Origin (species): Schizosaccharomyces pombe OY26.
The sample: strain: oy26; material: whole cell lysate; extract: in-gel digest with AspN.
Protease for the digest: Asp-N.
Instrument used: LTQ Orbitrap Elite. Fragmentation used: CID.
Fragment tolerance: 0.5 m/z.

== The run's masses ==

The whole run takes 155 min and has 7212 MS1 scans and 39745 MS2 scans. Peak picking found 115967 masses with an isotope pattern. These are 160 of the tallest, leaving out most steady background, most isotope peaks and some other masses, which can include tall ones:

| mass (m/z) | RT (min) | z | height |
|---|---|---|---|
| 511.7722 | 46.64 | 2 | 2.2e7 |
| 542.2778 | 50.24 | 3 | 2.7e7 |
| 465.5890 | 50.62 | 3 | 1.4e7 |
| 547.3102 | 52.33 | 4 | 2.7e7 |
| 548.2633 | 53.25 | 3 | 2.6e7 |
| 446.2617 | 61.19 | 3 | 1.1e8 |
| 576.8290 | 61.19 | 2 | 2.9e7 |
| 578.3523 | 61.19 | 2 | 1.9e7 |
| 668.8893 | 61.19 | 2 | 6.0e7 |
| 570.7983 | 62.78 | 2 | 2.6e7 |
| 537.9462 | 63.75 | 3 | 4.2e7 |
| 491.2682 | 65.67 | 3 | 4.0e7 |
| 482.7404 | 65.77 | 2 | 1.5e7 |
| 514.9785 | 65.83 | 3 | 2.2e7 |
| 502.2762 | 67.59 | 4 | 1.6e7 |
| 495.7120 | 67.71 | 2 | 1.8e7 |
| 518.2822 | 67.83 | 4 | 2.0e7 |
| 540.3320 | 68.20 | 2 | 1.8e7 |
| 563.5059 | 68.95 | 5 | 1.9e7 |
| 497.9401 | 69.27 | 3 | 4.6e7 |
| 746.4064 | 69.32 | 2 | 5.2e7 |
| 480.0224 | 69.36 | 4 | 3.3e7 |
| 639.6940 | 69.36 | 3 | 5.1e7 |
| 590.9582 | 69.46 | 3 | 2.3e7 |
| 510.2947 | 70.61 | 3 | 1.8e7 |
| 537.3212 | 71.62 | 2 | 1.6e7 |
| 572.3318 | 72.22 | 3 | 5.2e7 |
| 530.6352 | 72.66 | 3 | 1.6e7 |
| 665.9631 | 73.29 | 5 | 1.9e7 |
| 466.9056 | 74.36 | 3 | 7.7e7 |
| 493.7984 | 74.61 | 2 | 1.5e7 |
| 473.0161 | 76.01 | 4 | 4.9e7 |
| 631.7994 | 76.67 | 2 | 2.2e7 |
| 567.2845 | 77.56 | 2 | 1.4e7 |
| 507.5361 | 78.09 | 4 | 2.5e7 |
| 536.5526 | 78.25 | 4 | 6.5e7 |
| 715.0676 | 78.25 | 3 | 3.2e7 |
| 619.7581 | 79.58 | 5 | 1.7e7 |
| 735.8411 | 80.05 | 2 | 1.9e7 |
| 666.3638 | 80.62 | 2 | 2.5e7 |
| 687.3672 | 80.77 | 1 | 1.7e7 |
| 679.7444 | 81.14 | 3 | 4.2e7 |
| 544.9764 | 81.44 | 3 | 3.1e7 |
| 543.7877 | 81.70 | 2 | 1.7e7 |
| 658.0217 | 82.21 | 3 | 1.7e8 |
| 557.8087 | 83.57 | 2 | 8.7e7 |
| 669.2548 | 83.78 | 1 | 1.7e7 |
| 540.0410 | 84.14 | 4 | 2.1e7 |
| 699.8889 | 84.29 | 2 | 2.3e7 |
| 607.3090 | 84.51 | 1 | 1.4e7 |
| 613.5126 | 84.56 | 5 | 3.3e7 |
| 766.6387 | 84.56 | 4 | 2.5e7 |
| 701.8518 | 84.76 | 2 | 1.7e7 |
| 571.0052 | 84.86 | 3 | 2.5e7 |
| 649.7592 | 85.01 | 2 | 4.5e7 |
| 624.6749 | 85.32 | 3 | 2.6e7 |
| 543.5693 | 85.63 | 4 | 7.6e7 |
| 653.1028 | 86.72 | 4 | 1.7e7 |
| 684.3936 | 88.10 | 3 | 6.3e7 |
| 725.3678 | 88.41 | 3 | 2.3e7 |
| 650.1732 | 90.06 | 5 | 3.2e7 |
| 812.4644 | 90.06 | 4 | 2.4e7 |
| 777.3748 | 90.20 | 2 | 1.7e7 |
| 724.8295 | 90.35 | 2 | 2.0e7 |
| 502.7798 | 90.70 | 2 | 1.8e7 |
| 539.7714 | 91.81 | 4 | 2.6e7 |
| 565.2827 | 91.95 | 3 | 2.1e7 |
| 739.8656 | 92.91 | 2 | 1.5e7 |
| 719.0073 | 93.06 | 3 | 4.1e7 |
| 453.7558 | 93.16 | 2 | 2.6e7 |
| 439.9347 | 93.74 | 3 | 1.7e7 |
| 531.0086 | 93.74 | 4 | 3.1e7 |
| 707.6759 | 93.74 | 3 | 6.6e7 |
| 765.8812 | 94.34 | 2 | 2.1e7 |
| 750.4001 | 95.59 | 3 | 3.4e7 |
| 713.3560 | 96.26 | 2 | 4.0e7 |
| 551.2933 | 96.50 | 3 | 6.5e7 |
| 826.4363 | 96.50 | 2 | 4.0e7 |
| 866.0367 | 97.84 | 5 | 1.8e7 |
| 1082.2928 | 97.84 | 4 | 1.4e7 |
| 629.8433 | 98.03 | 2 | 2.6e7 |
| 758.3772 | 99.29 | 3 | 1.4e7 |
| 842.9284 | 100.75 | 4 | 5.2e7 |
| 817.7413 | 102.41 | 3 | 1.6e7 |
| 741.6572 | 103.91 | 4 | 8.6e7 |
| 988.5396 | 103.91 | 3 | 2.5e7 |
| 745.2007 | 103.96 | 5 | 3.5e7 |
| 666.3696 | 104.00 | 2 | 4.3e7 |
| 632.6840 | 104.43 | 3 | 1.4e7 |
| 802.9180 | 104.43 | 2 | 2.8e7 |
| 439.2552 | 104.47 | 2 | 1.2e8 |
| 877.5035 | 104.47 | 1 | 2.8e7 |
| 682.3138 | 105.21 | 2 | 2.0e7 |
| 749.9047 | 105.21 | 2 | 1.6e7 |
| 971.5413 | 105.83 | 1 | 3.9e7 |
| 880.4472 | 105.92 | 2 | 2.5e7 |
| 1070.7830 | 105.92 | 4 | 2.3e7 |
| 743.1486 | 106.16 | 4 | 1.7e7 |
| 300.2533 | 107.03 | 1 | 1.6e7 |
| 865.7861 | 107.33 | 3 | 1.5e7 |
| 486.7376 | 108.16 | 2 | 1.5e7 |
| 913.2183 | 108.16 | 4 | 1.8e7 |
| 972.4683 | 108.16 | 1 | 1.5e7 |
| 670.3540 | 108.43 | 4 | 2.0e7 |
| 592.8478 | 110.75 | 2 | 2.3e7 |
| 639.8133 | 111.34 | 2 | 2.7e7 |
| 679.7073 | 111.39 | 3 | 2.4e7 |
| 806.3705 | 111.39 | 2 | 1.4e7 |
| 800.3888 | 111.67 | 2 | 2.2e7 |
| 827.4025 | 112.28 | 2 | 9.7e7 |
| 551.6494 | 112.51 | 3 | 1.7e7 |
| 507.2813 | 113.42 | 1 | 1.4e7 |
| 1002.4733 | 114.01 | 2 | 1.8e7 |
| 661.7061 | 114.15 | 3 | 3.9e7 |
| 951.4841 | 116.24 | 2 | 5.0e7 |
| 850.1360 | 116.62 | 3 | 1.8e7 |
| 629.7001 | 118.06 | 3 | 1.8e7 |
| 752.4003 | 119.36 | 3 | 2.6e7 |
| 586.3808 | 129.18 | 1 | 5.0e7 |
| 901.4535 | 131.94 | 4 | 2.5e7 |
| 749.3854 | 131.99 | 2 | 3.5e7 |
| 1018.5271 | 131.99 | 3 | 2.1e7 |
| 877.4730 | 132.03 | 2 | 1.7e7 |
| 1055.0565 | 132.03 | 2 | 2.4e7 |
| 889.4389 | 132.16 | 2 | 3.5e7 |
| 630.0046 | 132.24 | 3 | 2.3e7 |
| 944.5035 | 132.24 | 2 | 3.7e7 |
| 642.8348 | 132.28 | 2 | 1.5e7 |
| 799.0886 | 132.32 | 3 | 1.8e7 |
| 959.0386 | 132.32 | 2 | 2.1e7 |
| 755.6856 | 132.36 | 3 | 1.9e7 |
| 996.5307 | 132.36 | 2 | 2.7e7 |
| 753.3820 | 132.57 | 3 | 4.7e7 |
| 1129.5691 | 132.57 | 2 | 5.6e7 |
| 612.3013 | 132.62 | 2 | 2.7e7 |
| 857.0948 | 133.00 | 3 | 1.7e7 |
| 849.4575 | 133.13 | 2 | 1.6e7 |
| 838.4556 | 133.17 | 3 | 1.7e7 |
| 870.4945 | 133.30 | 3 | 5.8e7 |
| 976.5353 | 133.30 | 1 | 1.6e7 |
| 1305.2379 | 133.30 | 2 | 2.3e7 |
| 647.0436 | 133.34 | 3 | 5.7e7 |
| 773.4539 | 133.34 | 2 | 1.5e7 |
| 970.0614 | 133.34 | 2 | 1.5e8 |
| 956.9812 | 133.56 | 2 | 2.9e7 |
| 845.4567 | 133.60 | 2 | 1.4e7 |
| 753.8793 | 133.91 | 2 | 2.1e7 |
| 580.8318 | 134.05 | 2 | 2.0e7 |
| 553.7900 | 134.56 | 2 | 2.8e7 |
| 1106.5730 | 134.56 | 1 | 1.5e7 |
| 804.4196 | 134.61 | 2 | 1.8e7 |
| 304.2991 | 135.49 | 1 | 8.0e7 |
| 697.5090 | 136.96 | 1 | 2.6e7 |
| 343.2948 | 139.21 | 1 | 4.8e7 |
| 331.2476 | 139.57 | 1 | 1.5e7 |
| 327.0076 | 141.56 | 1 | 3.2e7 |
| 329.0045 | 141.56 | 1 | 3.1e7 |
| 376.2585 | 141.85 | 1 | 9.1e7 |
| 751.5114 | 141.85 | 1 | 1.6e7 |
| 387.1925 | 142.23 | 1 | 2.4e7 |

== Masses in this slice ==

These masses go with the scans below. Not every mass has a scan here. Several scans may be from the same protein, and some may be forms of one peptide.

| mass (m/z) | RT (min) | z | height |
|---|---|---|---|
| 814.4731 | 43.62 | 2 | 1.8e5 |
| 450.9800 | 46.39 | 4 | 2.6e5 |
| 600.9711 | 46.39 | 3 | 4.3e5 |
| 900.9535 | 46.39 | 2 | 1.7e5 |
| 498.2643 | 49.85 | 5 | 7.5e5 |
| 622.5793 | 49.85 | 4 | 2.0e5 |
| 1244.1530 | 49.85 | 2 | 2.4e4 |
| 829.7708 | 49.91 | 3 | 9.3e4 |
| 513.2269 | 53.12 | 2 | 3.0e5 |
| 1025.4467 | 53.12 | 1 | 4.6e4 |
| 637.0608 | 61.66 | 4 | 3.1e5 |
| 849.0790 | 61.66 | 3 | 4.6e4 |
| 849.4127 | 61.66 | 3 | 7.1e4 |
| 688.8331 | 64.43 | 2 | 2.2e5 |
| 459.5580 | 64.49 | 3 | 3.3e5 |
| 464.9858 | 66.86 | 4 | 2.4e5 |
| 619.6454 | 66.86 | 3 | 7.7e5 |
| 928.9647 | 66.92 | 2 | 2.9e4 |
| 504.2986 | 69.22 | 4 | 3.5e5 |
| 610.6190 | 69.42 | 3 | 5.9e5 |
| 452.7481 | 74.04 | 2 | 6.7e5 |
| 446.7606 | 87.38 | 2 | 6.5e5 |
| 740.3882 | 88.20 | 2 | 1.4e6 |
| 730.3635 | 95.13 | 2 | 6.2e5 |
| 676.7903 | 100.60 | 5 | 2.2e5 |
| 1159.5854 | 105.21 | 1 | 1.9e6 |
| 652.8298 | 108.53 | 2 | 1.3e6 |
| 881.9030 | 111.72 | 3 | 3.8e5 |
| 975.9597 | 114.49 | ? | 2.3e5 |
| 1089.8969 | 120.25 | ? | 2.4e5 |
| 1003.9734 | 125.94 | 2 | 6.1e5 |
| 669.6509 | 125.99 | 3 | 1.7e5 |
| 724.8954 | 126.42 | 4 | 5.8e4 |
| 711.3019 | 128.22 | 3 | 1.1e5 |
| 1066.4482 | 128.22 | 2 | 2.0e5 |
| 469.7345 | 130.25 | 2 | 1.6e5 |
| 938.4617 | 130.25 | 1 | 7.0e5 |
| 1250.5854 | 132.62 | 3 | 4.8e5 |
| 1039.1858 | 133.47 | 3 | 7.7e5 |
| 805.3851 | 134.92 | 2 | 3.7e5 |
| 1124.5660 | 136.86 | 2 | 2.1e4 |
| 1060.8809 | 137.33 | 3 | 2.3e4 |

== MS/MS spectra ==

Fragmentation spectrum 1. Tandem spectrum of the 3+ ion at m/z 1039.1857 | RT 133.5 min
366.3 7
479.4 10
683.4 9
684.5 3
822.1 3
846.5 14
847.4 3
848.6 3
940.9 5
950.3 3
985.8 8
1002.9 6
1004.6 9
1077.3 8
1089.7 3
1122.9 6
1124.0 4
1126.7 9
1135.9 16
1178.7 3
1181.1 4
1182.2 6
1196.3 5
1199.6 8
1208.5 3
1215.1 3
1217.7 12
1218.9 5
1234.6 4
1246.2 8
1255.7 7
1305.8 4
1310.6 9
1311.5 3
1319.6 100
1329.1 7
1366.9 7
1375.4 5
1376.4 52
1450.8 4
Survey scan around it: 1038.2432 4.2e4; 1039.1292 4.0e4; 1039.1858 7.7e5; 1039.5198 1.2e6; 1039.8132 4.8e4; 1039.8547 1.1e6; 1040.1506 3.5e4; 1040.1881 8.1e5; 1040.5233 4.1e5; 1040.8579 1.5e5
Annotation:
366.3	y3 +PHL
479.4	y4 +L
683.4	y6 +GF
846.5	y7 +Y
1089.7	y10 +SGV
1305.8	y12 +SE
1329.1	y23(2+)
1135.9	b21(2+)
1319.6	b24(2+) +YGF
1077.3	b20-H2O(2+)
1126.7	b21-H2O(2+)
1366.9	b25-H2O(2+)
1310.6	b24-H2O(2+) or b24-NH3(2+)
684.5	y6 iso1
847.4	y7 iso1
Ranked matches:
- DTVGSFIDFAQTLTKWSESGVYGFLPHL: fairly high

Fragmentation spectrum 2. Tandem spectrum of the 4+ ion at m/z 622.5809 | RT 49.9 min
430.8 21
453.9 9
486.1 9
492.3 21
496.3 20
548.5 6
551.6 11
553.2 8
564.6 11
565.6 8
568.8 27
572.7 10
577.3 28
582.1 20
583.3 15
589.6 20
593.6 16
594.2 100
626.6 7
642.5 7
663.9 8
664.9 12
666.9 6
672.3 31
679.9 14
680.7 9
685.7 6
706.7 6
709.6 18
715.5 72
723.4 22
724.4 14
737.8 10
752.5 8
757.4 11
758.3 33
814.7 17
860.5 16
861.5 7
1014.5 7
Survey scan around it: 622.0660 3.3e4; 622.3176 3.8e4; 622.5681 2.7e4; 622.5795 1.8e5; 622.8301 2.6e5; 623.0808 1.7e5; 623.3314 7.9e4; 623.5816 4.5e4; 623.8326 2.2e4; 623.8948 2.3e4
Annotation:
496.3	y4
723.4	y6 +NI
860.5	y7 +H
430.8	y7(2+)
551.6	y9(2+) +LK
679.9	y11(2+) +KE
453.9	y11(3+)
737.8	y12(2+) +D
492.3	y12(3+)
672.3	y17(3+)
715.5	y18(3+) +E
1014.5	b9
814.7	b14(2+)
664.9	b17(3+) +HNI
861.5	y7 iso1
Ranked matches:
- DTKEGRIVDDKELKHNIASRY: high

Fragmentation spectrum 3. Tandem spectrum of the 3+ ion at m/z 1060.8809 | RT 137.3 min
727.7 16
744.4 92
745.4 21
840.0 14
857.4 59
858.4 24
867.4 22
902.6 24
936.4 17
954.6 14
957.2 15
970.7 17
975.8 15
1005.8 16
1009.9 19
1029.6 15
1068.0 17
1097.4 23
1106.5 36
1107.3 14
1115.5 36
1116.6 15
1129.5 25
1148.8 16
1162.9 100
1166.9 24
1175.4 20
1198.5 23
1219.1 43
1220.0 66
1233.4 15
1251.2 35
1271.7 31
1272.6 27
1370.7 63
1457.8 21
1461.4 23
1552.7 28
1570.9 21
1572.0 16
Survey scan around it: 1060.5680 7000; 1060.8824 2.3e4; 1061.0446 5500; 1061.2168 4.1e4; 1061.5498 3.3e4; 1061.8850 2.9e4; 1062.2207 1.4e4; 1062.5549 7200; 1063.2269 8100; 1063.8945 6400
Annotation:
744.4	y6
857.4	y7 +I
970.7	y8 +L
1115.5	b10
1271.7	b12 +GV
1370.7	b13 +V
1457.8	b14 +S
1570.9	b15 +L
1106.5	b21(2+)
1162.9	b22(2+) +L
1219.1	b23(2+) +I
745.4	y6 iso1
858.4	y7 iso1
1116.6	b10 iso1
1272.6	b12 iso1
1572.0	b15 iso1
Ranked matches:
- DNVIELLC(+57.02)ASGVVSLPEAVMLLIPEAWQN: fairly high

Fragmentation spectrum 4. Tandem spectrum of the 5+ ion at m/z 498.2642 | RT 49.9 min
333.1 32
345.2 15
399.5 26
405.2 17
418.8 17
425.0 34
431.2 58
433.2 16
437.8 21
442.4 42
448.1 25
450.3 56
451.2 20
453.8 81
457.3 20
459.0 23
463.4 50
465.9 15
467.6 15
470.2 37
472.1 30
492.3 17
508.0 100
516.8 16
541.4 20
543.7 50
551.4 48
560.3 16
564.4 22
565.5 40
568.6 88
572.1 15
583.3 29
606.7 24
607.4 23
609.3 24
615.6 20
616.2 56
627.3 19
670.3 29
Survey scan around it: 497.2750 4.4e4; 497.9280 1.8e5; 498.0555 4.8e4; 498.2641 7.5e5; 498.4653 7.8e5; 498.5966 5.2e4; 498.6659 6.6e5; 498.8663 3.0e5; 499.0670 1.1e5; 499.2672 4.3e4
Annotation:
425.0	y3 +SRY
609.3	y5 +IA
616.2	y10(2+)
453.8	y11(3+) +K
345.2	b3 +DTK
450.3	b8(2+)
508.0	b9(2+) +D
565.5	b10(2+) +D
Ranked matches:
- DTKEGRIVDDKELKHNIASRY: fairly high

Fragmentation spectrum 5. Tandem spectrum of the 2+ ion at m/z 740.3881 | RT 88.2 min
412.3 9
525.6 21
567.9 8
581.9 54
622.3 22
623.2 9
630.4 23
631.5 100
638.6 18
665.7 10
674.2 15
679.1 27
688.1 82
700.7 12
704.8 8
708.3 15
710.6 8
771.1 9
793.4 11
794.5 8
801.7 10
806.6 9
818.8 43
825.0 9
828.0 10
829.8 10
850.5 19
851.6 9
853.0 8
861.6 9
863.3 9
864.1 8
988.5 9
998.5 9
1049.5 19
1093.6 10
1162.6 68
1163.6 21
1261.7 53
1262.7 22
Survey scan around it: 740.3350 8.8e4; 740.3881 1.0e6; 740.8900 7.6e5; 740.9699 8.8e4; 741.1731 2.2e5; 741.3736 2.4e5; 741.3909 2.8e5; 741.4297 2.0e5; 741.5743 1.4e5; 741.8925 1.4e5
Annotation:
630.4	y6
793.4	y7 +Y
850.5	y8 +G
1093.6	y10 +NE
1049.5	b10
1162.6	b11 +I
581.9	b11(2+)
1261.7	b12 +V
631.5	b12(2+)
688.1	b13(2+) +L
851.6	y8 iso1
1163.6	b11 iso1
1262.7	b12 iso1
Ranked matches:
- DTAVNEGYKAIVLS: high

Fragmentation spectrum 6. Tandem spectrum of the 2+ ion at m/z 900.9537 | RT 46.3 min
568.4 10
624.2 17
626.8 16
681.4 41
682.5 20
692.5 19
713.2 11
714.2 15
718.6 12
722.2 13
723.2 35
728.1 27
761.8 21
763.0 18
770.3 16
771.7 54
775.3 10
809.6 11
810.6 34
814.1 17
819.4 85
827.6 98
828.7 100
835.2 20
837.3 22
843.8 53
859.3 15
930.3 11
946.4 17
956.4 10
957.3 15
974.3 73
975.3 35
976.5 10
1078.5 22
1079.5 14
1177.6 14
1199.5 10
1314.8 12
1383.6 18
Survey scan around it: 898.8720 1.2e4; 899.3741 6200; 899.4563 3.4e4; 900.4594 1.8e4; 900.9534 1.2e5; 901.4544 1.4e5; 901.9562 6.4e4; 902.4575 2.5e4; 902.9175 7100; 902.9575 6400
Annotation:
827.6	y8
1078.5	y10 +NH
1177.6	y11 +V
1314.8	y12 +H
843.8	y16(2+)
624.2	b6
723.2	b7 +V
837.3	b8 +N
974.3	b9 +H
1199.5	b11 +PK
1383.6	b13 +AI
692.5	b13(2+)
956.4	b9-H2O
957.3	b9-NH3
975.3	b9 iso1
1079.5	y10 iso1
Ranked matches:
- DGGEQHVNHPKAIASLQ: high

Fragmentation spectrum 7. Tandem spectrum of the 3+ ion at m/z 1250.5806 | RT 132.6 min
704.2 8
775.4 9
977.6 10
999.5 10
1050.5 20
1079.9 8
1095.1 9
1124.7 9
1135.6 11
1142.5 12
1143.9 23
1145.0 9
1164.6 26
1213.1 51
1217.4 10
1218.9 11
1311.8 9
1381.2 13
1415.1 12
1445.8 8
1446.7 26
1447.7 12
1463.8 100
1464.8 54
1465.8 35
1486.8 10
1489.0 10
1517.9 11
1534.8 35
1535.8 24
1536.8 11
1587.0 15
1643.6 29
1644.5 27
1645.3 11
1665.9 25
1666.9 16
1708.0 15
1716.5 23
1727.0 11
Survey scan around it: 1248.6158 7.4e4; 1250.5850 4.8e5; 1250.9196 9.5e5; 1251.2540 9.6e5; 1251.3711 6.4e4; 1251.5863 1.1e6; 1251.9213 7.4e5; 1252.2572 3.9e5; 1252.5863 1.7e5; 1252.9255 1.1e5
Annotation:
1050.5	y11
1164.6	y12 +N
1463.8	y15 +PMA
1534.8	y16 +A
1665.9	y17 +M
1415.1	y27(2+)
775.4	b7
1142.5	b10 +FGY
1727.0	b15
1587.0	b29(2+)
1643.6	b30(2+) +L
1445.8	y15-H2O
1446.7	y15-NH3
977.6	b17-H2O(2+)
1447.7	y15-NH3 iso1
1464.8	y15 iso1
1535.8	y16 iso1
1666.9	y17 iso1
Ranked matches:
- DDKTMLAFGYTLEQINMIMAPMANGGKETLGSMGN: fairly high

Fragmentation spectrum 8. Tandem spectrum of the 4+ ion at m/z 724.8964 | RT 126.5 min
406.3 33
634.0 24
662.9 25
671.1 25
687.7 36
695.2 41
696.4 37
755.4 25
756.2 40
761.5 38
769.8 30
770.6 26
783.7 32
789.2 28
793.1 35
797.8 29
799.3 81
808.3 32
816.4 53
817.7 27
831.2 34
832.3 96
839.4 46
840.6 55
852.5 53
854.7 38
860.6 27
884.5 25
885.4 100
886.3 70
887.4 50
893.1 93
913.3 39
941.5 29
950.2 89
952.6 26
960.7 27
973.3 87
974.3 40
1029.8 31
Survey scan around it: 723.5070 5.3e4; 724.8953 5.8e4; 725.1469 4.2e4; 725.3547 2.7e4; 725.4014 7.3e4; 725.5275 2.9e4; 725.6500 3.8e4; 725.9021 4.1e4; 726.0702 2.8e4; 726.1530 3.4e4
Annotation:
973.3	y17(2+)
1029.8	y18(2+) +L
839.4	b9
952.6	b10 +L
662.9	b13(2+) +SRE
Ranked matches:
- DNSILGPAALSREPTILQPC(+57.02)VVLKAAY: low

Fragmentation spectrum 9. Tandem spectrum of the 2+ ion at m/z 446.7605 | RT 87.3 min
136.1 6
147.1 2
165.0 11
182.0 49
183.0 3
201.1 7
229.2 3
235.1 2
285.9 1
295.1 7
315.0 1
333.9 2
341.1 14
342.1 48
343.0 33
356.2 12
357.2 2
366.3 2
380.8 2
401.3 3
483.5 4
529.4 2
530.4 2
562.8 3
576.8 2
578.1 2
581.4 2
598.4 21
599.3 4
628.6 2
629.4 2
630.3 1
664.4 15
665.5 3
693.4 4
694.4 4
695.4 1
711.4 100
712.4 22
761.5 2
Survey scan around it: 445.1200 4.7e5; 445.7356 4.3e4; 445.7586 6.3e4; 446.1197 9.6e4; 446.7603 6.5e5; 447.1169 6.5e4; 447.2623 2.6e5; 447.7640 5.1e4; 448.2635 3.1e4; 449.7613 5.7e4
Annotation:
182.0	y1 +Y
295.1	y2 +I
664.4	y5 +KQL
229.2	b2 +DL
598.4	b5 +KQL
711.4	b6 +I
356.2	b6(2+)
165.0	y1-NH3
693.4	b6-H2O
201.1	a2
136.1	imm Y
599.3	b5 iso1
665.5	y5 iso1
712.4	b6 iso1
Ranked matches:
- DLKQLIY: fairly high

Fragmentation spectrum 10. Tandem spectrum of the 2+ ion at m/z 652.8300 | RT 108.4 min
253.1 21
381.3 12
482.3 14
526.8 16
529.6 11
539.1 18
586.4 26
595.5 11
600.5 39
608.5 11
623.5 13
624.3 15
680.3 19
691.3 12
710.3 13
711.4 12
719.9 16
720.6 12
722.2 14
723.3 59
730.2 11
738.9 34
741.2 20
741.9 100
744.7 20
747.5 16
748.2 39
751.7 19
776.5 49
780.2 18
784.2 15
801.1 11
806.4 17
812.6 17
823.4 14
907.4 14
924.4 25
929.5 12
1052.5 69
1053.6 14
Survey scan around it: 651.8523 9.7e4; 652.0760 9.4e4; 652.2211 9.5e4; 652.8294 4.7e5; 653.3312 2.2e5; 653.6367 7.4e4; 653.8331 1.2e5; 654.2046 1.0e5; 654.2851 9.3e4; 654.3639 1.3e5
Annotation:
253.1	y2 +FS
381.3	y3 +K
482.3	y4 +T
929.5	y8
539.1	y9(2+) +F
710.3	b6
823.4	b7 +L
924.4	b8 +T
1052.5	b9 +K
600.5	b10(2+) +F
806.4	b7-NH3
907.4	b8-NH3
595.5	y5 or y10(2+)
1053.6	b9 iso1
Ranked matches:
- DLFNYGLTKFS: high

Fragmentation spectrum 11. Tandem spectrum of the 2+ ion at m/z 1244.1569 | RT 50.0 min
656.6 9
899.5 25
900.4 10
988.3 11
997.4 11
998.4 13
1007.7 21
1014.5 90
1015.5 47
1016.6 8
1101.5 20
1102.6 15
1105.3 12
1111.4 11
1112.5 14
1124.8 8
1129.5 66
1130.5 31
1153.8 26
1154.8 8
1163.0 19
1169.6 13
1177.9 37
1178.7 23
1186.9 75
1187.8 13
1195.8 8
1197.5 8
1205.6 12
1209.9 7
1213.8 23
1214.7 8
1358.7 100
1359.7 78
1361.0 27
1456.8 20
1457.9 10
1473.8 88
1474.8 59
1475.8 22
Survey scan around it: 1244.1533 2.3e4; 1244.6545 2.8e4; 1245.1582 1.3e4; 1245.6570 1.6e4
Annotation:
1101.5	y9
1358.7	y11 +KE
1473.8	y12 +D
1007.7	y17(2+)
1186.9	y20(2+) +TKE
899.5	b8
1014.5	b9 +D
1129.5	b10 +D
1456.8	y12-NH3
997.4	b9-NH3
1111.4	b10-H2O
1112.5	b10-NH3
900.4	b8 iso1
1015.5	b9 iso1
1102.6	y9 iso1
1130.5	b10 iso1
1359.7	y11 iso1
1457.9	y12-NH3 iso1
1474.8	y12 iso1
Ranked matches:
- DTKEGRIVDDKELKHNIASRY: fairly high

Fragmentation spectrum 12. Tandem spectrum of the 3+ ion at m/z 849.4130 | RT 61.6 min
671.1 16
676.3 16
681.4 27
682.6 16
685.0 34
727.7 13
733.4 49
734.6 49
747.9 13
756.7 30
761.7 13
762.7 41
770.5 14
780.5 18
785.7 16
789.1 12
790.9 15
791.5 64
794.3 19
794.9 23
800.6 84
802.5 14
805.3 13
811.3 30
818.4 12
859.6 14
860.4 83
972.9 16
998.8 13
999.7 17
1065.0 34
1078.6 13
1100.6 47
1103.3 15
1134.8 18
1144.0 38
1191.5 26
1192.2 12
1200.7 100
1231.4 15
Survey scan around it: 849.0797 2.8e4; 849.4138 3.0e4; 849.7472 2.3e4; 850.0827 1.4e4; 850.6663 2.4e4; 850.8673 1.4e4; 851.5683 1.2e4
Annotation:
1078.6	y10
860.4	b6
1103.3	b9 +GGE
1231.4	b10 +Q
685.0	b11(2+) +H
791.5	b13(2+) +VN
972.9	b16(2+) +HPK
1144.0	b20(2+)
800.6	b21(3+) +L
Ranked matches:
- DFYYRDGGEQHVNHPKAIASLQ selected as M+1: medium
- DFYYRDGGEQHVN(+0.98)HPKAIASLQ: very low
The 1 Da shift has two readings: isotope or deamidation.

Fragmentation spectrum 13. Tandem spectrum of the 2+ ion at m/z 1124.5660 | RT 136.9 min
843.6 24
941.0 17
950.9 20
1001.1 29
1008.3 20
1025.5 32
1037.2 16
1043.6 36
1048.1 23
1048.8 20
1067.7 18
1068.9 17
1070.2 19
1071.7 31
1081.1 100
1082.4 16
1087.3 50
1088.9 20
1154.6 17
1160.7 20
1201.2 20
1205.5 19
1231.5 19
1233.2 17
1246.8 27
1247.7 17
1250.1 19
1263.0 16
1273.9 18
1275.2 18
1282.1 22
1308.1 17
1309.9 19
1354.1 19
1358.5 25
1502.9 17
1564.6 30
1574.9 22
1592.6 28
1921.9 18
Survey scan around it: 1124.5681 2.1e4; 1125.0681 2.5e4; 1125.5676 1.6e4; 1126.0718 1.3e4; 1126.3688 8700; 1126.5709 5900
Annotation: no ion series assigned
Ranked matches: none found

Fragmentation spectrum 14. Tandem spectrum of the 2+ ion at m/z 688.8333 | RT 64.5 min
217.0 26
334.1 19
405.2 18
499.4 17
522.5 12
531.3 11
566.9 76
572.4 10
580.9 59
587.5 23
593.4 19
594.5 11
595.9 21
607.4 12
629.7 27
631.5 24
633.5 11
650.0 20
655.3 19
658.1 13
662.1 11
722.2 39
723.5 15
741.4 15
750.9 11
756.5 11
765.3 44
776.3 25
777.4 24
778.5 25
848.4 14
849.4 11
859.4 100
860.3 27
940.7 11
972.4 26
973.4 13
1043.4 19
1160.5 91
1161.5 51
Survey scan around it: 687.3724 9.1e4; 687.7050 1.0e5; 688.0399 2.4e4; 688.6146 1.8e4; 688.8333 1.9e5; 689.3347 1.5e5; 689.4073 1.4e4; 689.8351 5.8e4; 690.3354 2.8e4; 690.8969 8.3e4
Annotation:
217.0	y2 +PT
722.2	y6
859.4	y7 +H
972.4	y8 +L
1043.4	y9 +A
522.5	y9(2+)
595.9	y10(2+) +F
631.5	y11(2+) +A
334.1	b3 +DAF
405.2	b4 +A
655.3	b6 +LH
499.4	b9(2+) +ERG
1160.5	b10 +Y
580.9	b10(2+)
860.3	y7 iso1
973.4	y8 iso1
1161.5	b10 iso1
Ranked matches:
- DAFALHERGYPT: high

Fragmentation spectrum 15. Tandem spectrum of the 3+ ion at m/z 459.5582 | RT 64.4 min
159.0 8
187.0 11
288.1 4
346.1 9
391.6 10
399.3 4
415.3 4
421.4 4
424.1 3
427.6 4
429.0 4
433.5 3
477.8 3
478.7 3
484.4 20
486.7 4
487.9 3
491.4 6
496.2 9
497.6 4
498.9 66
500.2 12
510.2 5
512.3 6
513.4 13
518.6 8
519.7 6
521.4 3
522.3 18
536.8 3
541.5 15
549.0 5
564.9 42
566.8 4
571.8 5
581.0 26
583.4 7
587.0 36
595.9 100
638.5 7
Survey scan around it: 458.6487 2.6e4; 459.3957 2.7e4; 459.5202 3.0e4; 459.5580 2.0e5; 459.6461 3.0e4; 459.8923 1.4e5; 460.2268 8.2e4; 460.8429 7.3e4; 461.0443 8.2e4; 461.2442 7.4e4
Same neutral mass as scan 14, at another charge and at about the same time. Shared peaks include that scan's b10(2+), y9(2+) and y10(2+).
Annotation:
486.7	y8(2+)
522.3	y9(2+) +A
595.9	y10(2+) +F
187.0	b2 +DA
581.0	b10(2+)
513.4	y9-H2O(2+)
587.0	y10-H2O(2+)
500.2	b5-H2O
159.0	a2
Ranked matches:
- DAFALHERGYPT: high

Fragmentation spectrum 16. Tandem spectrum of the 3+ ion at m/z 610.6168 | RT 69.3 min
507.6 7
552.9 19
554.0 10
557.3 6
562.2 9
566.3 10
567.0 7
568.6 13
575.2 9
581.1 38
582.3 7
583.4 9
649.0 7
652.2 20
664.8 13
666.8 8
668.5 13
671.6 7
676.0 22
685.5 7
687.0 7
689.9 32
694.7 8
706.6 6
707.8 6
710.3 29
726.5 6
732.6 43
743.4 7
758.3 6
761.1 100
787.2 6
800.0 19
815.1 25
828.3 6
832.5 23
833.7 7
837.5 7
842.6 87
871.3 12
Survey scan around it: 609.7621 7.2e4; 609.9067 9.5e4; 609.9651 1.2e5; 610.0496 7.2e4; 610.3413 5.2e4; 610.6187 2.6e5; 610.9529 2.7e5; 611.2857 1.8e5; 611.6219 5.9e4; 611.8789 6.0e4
Annotation:
676.0	b11(2+)
732.6	b12(2+) +L
761.1	b13(2+) +G
842.6	b14(2+) +Y
871.3	b15(2+) +G
581.1	b15(3+)
562.2	y10(2+) or b14(3+)
Ranked matches:
- DAREVHHMC(+57.02)TLLGYGA: fairly high

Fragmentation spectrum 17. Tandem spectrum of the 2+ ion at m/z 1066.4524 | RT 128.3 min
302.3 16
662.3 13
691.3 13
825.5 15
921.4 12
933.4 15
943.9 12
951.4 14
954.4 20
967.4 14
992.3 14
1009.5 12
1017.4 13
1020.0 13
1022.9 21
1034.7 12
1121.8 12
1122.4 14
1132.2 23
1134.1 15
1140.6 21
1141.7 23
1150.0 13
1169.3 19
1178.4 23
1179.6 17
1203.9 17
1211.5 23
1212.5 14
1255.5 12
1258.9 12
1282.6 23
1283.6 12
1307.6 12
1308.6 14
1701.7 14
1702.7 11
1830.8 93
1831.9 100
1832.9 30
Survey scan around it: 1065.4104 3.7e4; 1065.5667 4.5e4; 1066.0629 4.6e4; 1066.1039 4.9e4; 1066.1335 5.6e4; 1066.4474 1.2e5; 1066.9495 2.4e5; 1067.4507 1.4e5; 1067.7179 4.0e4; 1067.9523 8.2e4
Annotation:
302.3	y2 +PW
921.4	y7
992.3	y8 +A
1178.4	y9 +W
1307.6	y10 +E
662.3	b6
825.5	b7 +Y
954.4	b8 +E
1140.6	b9 +W
1211.5	b10 +A
1282.6	b11 +A
1701.7	b14 +C(+57.02)QM
1830.8	b15 +E
1122.4	b9-H2O
1179.6	y9 iso1
1212.5	b10 iso1
1283.6	b11 iso1
1702.7	b14 iso1
1831.9	b15 iso1
Ranked matches:
- DEKAAFYEWAAC(+57.02)QMEPW: high

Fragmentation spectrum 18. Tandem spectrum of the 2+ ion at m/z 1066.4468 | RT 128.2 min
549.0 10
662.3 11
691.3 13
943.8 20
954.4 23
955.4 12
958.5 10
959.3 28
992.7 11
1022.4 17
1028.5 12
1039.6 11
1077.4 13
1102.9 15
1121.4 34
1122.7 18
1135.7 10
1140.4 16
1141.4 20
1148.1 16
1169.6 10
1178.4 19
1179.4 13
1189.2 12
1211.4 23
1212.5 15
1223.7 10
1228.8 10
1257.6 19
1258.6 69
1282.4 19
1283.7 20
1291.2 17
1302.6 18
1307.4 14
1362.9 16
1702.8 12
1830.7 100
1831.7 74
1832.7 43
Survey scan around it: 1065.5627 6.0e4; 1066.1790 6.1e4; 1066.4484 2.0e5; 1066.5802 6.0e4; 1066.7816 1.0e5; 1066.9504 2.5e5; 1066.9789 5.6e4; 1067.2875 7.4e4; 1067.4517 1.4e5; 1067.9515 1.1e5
The same precursor as scan 17 and at about the same time. Shared peaks include scan 17's b6, b8, b9, b10, b11, b15, y9 and y10.
Annotation:
1178.4	y9
1307.4	y10 +E
662.3	b6
954.4	b8 +YE
1140.4	b9 +W
1211.4	b10 +A
1282.4	b11 +A
1830.7	b15
955.4	b8 iso1
1179.4	y9 iso1
1212.5	b10 iso1
1831.7	b15 iso1
Ranked matches:
- DEKAAFYEWAAC(+57.02)QMEPW: fairly high

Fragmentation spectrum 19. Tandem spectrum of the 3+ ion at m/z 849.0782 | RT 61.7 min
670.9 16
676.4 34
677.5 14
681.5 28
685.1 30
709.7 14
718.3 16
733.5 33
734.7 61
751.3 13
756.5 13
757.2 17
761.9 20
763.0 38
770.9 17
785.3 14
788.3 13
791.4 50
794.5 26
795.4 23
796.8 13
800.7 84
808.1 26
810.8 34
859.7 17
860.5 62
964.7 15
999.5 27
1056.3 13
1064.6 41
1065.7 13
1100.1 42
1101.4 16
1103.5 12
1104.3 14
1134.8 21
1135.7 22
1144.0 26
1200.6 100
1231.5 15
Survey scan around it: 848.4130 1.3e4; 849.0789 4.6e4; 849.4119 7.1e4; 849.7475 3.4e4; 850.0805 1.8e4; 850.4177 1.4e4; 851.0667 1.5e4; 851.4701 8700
Annotation:
964.7	y9
761.9	y20(3+)
810.8	y21(3+) +F
1103.5	b9
1231.5	b10 +Q
685.1	b11(2+) +H
734.7	b12(2+) +V
791.4	b13(2+) +N
1064.6	b18(2+)
1100.1	b19(2+) +A
1144.0	b20(2+) +S
763.0	b20(3+)
800.7	b21(3+) +L
1134.8	b20-H2O(2+)
Ranked matches:
- DFYYRDGGEQHVNHPKAIASLQ: fairly high

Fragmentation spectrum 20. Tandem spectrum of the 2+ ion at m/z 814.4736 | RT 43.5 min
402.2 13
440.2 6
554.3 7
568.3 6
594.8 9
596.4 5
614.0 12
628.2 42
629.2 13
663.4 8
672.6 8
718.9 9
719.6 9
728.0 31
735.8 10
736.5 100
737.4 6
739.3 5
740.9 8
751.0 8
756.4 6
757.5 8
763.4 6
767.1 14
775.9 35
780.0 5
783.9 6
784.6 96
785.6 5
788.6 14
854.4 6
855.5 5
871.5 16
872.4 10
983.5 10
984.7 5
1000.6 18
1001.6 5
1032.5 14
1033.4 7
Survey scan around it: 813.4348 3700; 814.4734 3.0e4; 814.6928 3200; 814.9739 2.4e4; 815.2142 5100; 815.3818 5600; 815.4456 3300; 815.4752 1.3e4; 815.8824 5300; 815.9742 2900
Annotation: no ion series assigned
Ranked matches: no peptide assigned

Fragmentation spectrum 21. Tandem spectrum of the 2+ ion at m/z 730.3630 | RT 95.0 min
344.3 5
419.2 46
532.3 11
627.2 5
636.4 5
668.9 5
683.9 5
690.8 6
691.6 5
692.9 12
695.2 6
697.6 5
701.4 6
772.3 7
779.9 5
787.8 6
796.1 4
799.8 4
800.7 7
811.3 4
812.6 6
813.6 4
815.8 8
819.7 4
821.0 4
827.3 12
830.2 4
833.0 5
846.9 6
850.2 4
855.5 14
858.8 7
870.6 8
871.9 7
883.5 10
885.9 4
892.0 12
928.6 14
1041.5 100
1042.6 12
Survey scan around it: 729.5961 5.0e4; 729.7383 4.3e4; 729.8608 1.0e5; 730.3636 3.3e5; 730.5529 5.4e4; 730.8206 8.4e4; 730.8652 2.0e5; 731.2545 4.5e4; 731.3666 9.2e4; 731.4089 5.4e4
Annotation:
419.2	y4
532.3	y5 +I
928.6	b8
1041.5	b9 +I
692.9	b12(2+) +PDM
1042.6	b9 iso1
Ranked matches:
- DQSIRSLQIPDMG: high

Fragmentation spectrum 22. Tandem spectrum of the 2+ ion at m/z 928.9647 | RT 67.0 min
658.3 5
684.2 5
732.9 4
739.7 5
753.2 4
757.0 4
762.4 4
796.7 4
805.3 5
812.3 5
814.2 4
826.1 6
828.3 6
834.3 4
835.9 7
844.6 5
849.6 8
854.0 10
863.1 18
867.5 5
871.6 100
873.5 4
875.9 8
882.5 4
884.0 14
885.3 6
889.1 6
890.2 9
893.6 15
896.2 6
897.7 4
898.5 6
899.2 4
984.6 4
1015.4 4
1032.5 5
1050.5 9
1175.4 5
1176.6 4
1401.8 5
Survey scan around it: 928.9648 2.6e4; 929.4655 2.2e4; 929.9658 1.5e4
Annotation:
1015.4	y10
1175.4	y11 +C(+57.02)
1401.8	y13 +LL
835.9	y15(2+) +RL
871.6	y16(2+) +A
1176.6	y11 iso1
Ranked matches:
- DARLLLC(+57.02)NMTHRGATGA: fairly high

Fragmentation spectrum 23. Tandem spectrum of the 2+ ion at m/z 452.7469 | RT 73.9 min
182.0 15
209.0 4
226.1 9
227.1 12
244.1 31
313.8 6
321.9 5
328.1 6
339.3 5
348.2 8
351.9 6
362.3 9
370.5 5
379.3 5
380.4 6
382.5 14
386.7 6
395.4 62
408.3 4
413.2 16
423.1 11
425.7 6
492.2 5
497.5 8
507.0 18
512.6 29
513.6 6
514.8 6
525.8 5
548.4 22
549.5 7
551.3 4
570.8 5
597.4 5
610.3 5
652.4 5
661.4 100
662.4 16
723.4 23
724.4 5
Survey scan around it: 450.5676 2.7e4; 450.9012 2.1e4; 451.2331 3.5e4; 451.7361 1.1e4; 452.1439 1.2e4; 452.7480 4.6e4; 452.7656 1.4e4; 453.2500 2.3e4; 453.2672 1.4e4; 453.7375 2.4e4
Annotation:
182.0	y1 +Y
408.3	y3 +LL
661.4	y5 +PR
395.4	y6(2+) +Q
244.1	b2 +DQ
610.3	b5 +PRL
723.4	b6 +L
362.3	b6(2+)
226.1	b2-H2O
227.1	b2-NH3
662.4	y5 iso1
724.4	b6 iso1
Ranked matches:
- DQPRLLY: high

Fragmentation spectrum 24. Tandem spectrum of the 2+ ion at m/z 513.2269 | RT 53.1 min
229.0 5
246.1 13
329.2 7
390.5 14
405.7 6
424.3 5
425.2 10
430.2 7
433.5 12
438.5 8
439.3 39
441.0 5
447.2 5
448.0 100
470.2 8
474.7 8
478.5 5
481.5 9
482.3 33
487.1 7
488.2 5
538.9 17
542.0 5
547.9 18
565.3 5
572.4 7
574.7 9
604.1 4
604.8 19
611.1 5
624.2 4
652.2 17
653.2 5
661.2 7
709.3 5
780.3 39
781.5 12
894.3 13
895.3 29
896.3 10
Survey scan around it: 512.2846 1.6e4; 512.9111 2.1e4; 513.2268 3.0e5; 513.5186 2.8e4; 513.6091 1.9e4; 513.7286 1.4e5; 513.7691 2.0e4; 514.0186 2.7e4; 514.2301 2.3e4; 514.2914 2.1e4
Annotation:
246.1	y2 +NL
329.2	b3 +DGR
652.2	b5 +YC(+57.02)
709.3	b6 +G
780.3	b7 +A
894.3	b8 +N
448.0	b8(2+)
229.0	y2-NH3
624.2	a5
653.2	b5 iso1
781.5	b7 iso1
Ranked matches:
- DGRYC(+57.02)GANL: high

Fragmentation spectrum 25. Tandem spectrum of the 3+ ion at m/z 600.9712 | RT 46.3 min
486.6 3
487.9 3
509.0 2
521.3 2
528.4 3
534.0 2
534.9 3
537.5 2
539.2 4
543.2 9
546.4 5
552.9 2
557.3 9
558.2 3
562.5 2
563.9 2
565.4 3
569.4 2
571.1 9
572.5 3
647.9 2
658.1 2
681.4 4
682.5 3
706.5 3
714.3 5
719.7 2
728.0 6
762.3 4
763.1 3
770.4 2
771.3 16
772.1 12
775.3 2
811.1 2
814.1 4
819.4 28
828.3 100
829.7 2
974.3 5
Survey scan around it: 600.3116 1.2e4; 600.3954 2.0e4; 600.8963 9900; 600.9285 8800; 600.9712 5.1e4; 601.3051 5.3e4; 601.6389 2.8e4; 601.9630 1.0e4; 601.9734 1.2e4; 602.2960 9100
Annotation:
974.3	b9
487.9	b9(2+)
728.0	b14(2+)
771.3	b15(2+) +S
828.3	b16(2+) +L
Ranked matches:
- DGGEQHVNHPKAIASLQ: fairly high

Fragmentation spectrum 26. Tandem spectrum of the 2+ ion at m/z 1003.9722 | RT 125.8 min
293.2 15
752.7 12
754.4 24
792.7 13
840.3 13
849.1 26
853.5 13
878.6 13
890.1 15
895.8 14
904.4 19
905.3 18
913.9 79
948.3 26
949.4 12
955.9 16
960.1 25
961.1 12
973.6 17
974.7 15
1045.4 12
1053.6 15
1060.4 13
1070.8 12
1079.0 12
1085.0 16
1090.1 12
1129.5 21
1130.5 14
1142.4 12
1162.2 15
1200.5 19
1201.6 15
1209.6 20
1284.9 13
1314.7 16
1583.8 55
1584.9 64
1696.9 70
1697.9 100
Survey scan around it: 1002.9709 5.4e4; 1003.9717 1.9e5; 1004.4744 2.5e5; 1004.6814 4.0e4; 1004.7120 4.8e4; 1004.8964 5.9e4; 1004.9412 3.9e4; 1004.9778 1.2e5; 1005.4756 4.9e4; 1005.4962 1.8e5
Annotation:
853.5	y6
1129.5	y8 +LY
1200.5	y9 +A
878.6	b8
1583.8	b13
1696.9	b14 +I
849.1	b14(2+)
913.9	b15(2+) +E
293.2	y2-H2O
973.6	b9-H2O
1130.5	y8 iso1
1201.6	y9 iso1
1584.9	b13 iso1
Ranked matches:
- DYQSLSLALYHEYIEY: fairly high

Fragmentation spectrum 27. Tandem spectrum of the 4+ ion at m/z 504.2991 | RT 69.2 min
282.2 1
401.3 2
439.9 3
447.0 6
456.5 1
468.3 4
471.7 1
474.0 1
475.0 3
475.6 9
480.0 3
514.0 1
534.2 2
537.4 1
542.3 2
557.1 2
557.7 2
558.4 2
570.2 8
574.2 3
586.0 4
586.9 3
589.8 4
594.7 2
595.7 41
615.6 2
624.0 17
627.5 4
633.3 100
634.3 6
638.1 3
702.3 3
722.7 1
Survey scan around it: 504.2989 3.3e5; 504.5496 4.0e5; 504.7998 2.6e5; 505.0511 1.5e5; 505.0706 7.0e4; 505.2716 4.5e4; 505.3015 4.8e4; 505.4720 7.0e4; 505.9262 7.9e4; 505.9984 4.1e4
Annotation:
475.0	y8(2+)
638.1	y11(2+) +GRL
702.3	y12(2+) +K
595.7	b15(3+)
633.3	b16(3+) +L
Ranked matches:
- DRIVQKGRLYPGRMLLV: high

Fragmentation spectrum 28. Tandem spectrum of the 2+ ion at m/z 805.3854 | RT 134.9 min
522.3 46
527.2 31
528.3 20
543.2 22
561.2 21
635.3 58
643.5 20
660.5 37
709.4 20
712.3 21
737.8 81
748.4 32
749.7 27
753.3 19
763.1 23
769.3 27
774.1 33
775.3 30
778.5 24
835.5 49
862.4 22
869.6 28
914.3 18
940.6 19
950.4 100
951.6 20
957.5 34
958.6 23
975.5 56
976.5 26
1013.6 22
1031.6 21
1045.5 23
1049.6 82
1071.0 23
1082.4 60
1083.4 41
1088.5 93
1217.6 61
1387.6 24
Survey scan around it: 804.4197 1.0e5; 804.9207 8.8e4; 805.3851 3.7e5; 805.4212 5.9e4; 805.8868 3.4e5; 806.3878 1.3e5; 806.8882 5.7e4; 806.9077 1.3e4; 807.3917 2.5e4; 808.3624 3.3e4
Annotation:
522.3	y5
635.3	y6 +I
748.4	y7 +L
835.5	y8 +S
950.4	y9 +D
1049.6	y10 +V
561.2	b5
660.5	b6 +V
775.3	b7 +D
862.4	b8 +S
975.5	b9 +L
1088.5	b10 +I
1217.6	b11 +E
1031.6	y10-H2O
543.2	b5-H2O
957.5	b9-H2O
1387.6	b13-H2O
958.6	b9-H2O iso1
976.5	b9 iso1
Ranked matches:
- DMNSIVDSLIESTSV: high

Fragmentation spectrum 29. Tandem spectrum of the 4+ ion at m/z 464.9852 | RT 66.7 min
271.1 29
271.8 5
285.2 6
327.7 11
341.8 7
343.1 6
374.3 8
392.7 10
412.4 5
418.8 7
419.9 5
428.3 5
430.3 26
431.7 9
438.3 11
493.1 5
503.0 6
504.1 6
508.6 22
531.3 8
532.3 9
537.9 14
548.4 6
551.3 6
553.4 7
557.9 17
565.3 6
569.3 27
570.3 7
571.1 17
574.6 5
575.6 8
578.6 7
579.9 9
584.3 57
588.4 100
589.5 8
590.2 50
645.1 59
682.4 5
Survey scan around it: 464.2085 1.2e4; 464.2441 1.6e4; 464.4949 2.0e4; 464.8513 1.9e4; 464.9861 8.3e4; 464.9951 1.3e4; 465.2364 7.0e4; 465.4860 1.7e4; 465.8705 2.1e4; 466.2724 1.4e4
Annotation:
532.3	y6
508.6	y10(2+)
588.4	y11(2+) +C(+57.02)
392.7	y11(3+)
645.1	y12(2+) +L
430.3	y12(3+)
557.9	y15(3+) +RLL
343.1	b3 +DAR
569.3	b5 +LL
682.4	b6 +L
571.1	b15(3+)
590.2	b16(3+) +G
438.3	b4-H2O
551.3	b5-H2O
570.3	b5 iso1
Ranked matches:
- DARLLLC(+57.02)NMTHRGATGA: high

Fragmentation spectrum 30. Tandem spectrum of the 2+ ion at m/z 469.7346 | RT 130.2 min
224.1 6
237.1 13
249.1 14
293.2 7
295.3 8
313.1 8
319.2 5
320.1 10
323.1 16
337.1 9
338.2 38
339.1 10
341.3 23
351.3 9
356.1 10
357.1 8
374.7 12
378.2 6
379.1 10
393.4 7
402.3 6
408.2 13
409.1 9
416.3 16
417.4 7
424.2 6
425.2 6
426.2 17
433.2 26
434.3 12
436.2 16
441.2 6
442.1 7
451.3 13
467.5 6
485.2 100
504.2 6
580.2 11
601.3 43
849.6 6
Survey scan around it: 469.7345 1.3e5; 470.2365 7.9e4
Annotation:
237.1	y2 +FA
338.2	y3 +T
485.2	y4 +F
601.3	b6
320.1	y3-H2O
323.1	b4-H2O
436.2	b5-H2O
313.1	a4
426.2	a5
Ranked matches:
- DGPALFTFA: high

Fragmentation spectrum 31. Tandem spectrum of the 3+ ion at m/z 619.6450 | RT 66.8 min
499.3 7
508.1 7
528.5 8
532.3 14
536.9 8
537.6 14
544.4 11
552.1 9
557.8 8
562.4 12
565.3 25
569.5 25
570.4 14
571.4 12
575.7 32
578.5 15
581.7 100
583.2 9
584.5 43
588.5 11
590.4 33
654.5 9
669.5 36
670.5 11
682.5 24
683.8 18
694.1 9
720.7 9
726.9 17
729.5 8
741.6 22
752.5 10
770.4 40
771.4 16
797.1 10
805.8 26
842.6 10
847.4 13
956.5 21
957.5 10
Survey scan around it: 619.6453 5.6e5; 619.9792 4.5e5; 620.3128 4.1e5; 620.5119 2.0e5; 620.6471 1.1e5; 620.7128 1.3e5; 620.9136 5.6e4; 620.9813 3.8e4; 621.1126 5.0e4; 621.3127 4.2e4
The same neutral mass as scan 29, at another charge and at about the same time. Shared peaks include scan 29's b5, b6, b16(3+), y6 and y11(2+).
Annotation:
532.3	y6
669.5	y7 +H
770.4	y8 +T
588.5	y11(2+) +C(+57.02)NM
581.7	y16(3+)
569.5	b5
682.5	b6 +L
842.6	b7 +C(+57.02)
956.5	b8 +N
544.4	b9(2+) +M
741.6	b12(2+) +THR
590.4	b16(3+)
499.3	y10-H2O(2+)
654.5	a6 or b11-H2O(2+)
670.5	y7 iso1
771.4	y8 iso1
957.5	b8 iso1
Ranked matches:
- DARLLLC(+57.02)NMTHRGATGA: high

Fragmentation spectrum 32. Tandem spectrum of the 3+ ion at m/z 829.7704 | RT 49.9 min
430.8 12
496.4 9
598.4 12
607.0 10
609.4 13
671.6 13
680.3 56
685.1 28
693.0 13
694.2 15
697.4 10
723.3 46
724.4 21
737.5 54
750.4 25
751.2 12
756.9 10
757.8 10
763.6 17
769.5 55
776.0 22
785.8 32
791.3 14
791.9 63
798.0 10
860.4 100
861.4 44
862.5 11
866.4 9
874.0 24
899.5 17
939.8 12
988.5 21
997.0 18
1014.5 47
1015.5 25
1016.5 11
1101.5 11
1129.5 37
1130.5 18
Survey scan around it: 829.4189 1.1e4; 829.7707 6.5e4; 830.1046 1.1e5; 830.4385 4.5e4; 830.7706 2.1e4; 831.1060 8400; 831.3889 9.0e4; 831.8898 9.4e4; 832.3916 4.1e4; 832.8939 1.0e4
Same neutral mass as scan 2, at another charge and at about the same time. Shared peaks include scan 2's b9, y6, y7, y7(2+), y11(2+) and y12(2+).
Annotation:
609.4	y5
723.3	y6 +N
860.4	y7 +H
430.8	y7(2+)
988.5	y8 +K
1101.5	y9 +L
680.3	y11(2+) +KE
737.5	y12(2+) +D
899.5	b8
1014.5	b9 +D
1129.5	b10 +D
750.4	b13(2+) +KEL
997.0	b17(2+)
769.5	b20(3+) +ASR
607.0	y10-H2O(2+)
874.0	b15-H2O(2+)
724.4	y6 iso1
861.4	y7 iso1
1015.5	b9 iso1
1130.5	b10 iso1
Ranked matches:
- DTKEGRIVDDKELKHNIASRY: fairly high

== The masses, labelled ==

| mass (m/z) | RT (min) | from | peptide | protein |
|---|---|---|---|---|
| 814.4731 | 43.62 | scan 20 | unassigned | - |
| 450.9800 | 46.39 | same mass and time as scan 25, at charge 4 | DGGEQHVNHPKAIASLQ | glt1 |
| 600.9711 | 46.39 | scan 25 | DGGEQHVNHPKAIASLQ | glt1 |
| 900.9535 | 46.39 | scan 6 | DGGEQHVNHPKAIASLQ | glt1 |
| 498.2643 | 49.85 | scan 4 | DTKEGRIVDDKELKHNIASRY | glt1 |
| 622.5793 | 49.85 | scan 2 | DTKEGRIVDDKELKHNIASRY | glt1 |
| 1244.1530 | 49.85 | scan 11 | DTKEGRIVDDKELKHNIASRY | glt1 |
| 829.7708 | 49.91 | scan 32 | DTKEGRIVDDKELKHNIASRY | glt1 |
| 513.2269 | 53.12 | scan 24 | DGRYC(+57.02)GANL | glt1 |
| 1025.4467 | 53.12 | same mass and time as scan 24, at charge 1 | DGRYC(+57.02)GANL | glt1 |
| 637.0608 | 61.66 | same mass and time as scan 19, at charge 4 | DFYYRDGGEQHVNHPKAIASLQ | glt1 |
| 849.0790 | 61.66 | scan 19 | DFYYRDGGEQHVNHPKAIASLQ | glt1 |
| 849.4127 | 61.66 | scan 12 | DFYYRDGGEQHVNHPKAIASLQ selected as M+1 (uncertain) | glt1 |
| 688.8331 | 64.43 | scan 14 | DAFALHERGYPT | glt1 |
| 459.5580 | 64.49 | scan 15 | DAFALHERGYPT | glt1 |
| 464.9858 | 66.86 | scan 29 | DARLLLC(+57.02)NMTHRGATGA | glt1 |
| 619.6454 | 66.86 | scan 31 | DARLLLC(+57.02)NMTHRGATGA | glt1 |
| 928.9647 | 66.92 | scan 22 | DARLLLC(+57.02)NMTHRGATGA | glt1 |
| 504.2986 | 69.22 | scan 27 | DRIVQKGRLYPGRMLLV | glt1 |
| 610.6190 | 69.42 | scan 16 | DAREVHHMC(+57.02)TLLGYGA | glt1 |
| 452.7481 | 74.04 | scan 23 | DQPRLLY | glt1 |
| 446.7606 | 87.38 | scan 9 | DLKQLIY | glt1 |
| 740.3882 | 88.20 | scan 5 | DTAVNEGYKAIVLS | glt1 |
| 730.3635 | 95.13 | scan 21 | DQSIRSLQIPDMG | glt1 |
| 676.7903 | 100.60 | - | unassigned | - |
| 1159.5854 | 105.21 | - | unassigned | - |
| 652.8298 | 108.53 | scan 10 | DLFNYGLTKFS | rds1 |
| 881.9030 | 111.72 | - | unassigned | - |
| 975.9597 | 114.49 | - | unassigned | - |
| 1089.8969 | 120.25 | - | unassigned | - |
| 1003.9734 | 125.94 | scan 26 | DYQSLSLALYHEYIEY | rds1 |
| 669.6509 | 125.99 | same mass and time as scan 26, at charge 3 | DYQSLSLALYHEYIEY | rds1 |
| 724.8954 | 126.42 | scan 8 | DNSILGPAALSREPTILQPC(+57.02)VVLKAAY (uncertain) | glt1, if the peptide is right |
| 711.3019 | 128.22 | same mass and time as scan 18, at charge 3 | DEKAAFYEWAAC(+57.02)QMEPW | glt1 |
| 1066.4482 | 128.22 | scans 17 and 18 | DEKAAFYEWAAC(+57.02)QMEPW | glt1 |
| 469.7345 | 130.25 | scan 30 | DGPALFTFA | glt1 |
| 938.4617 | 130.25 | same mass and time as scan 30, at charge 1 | DGPALFTFA | glt1 |
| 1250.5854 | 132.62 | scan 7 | DDKTMLAFGYTLEQINMIMAPMANGGKETLGSMGN | glt1 |
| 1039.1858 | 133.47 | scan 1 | DTVGSFIDFAQTLTKWSESGVYGFLPHL | rds1 |
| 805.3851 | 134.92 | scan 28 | DMNSIVDSLIESTSV | glt1 |
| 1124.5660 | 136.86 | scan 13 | unassigned | - |
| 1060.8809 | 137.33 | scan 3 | DNVIELLC(+57.02)ASGVVSLPEAVMLLIPEAWQN | glt1 |

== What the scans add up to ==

- Scans 1, 10 and 26: 3 peptides of Protein rds1 (rds1, P53693). These scans cover residues 78-104 and 154-181 of its 402 residues.
- Scans 2, 3, 4, 5, 6, 7, 9, 11, 12, 14, 15, 16, 17, 18, 19, 21, 22, 23, 24, 25, 27, 28, 29, 30, 31 and 32: 17 peptides of Glutamate synthase [NADH] (glt1, Q9C102). These scans cover residues 88-104, 350-378, 384-418, 450-487, 499-513, 526-560, 569-575, 677-690, 731-746, 841-887 and 1069-1075 of its 2111 residues. Scan 8 may belong here too.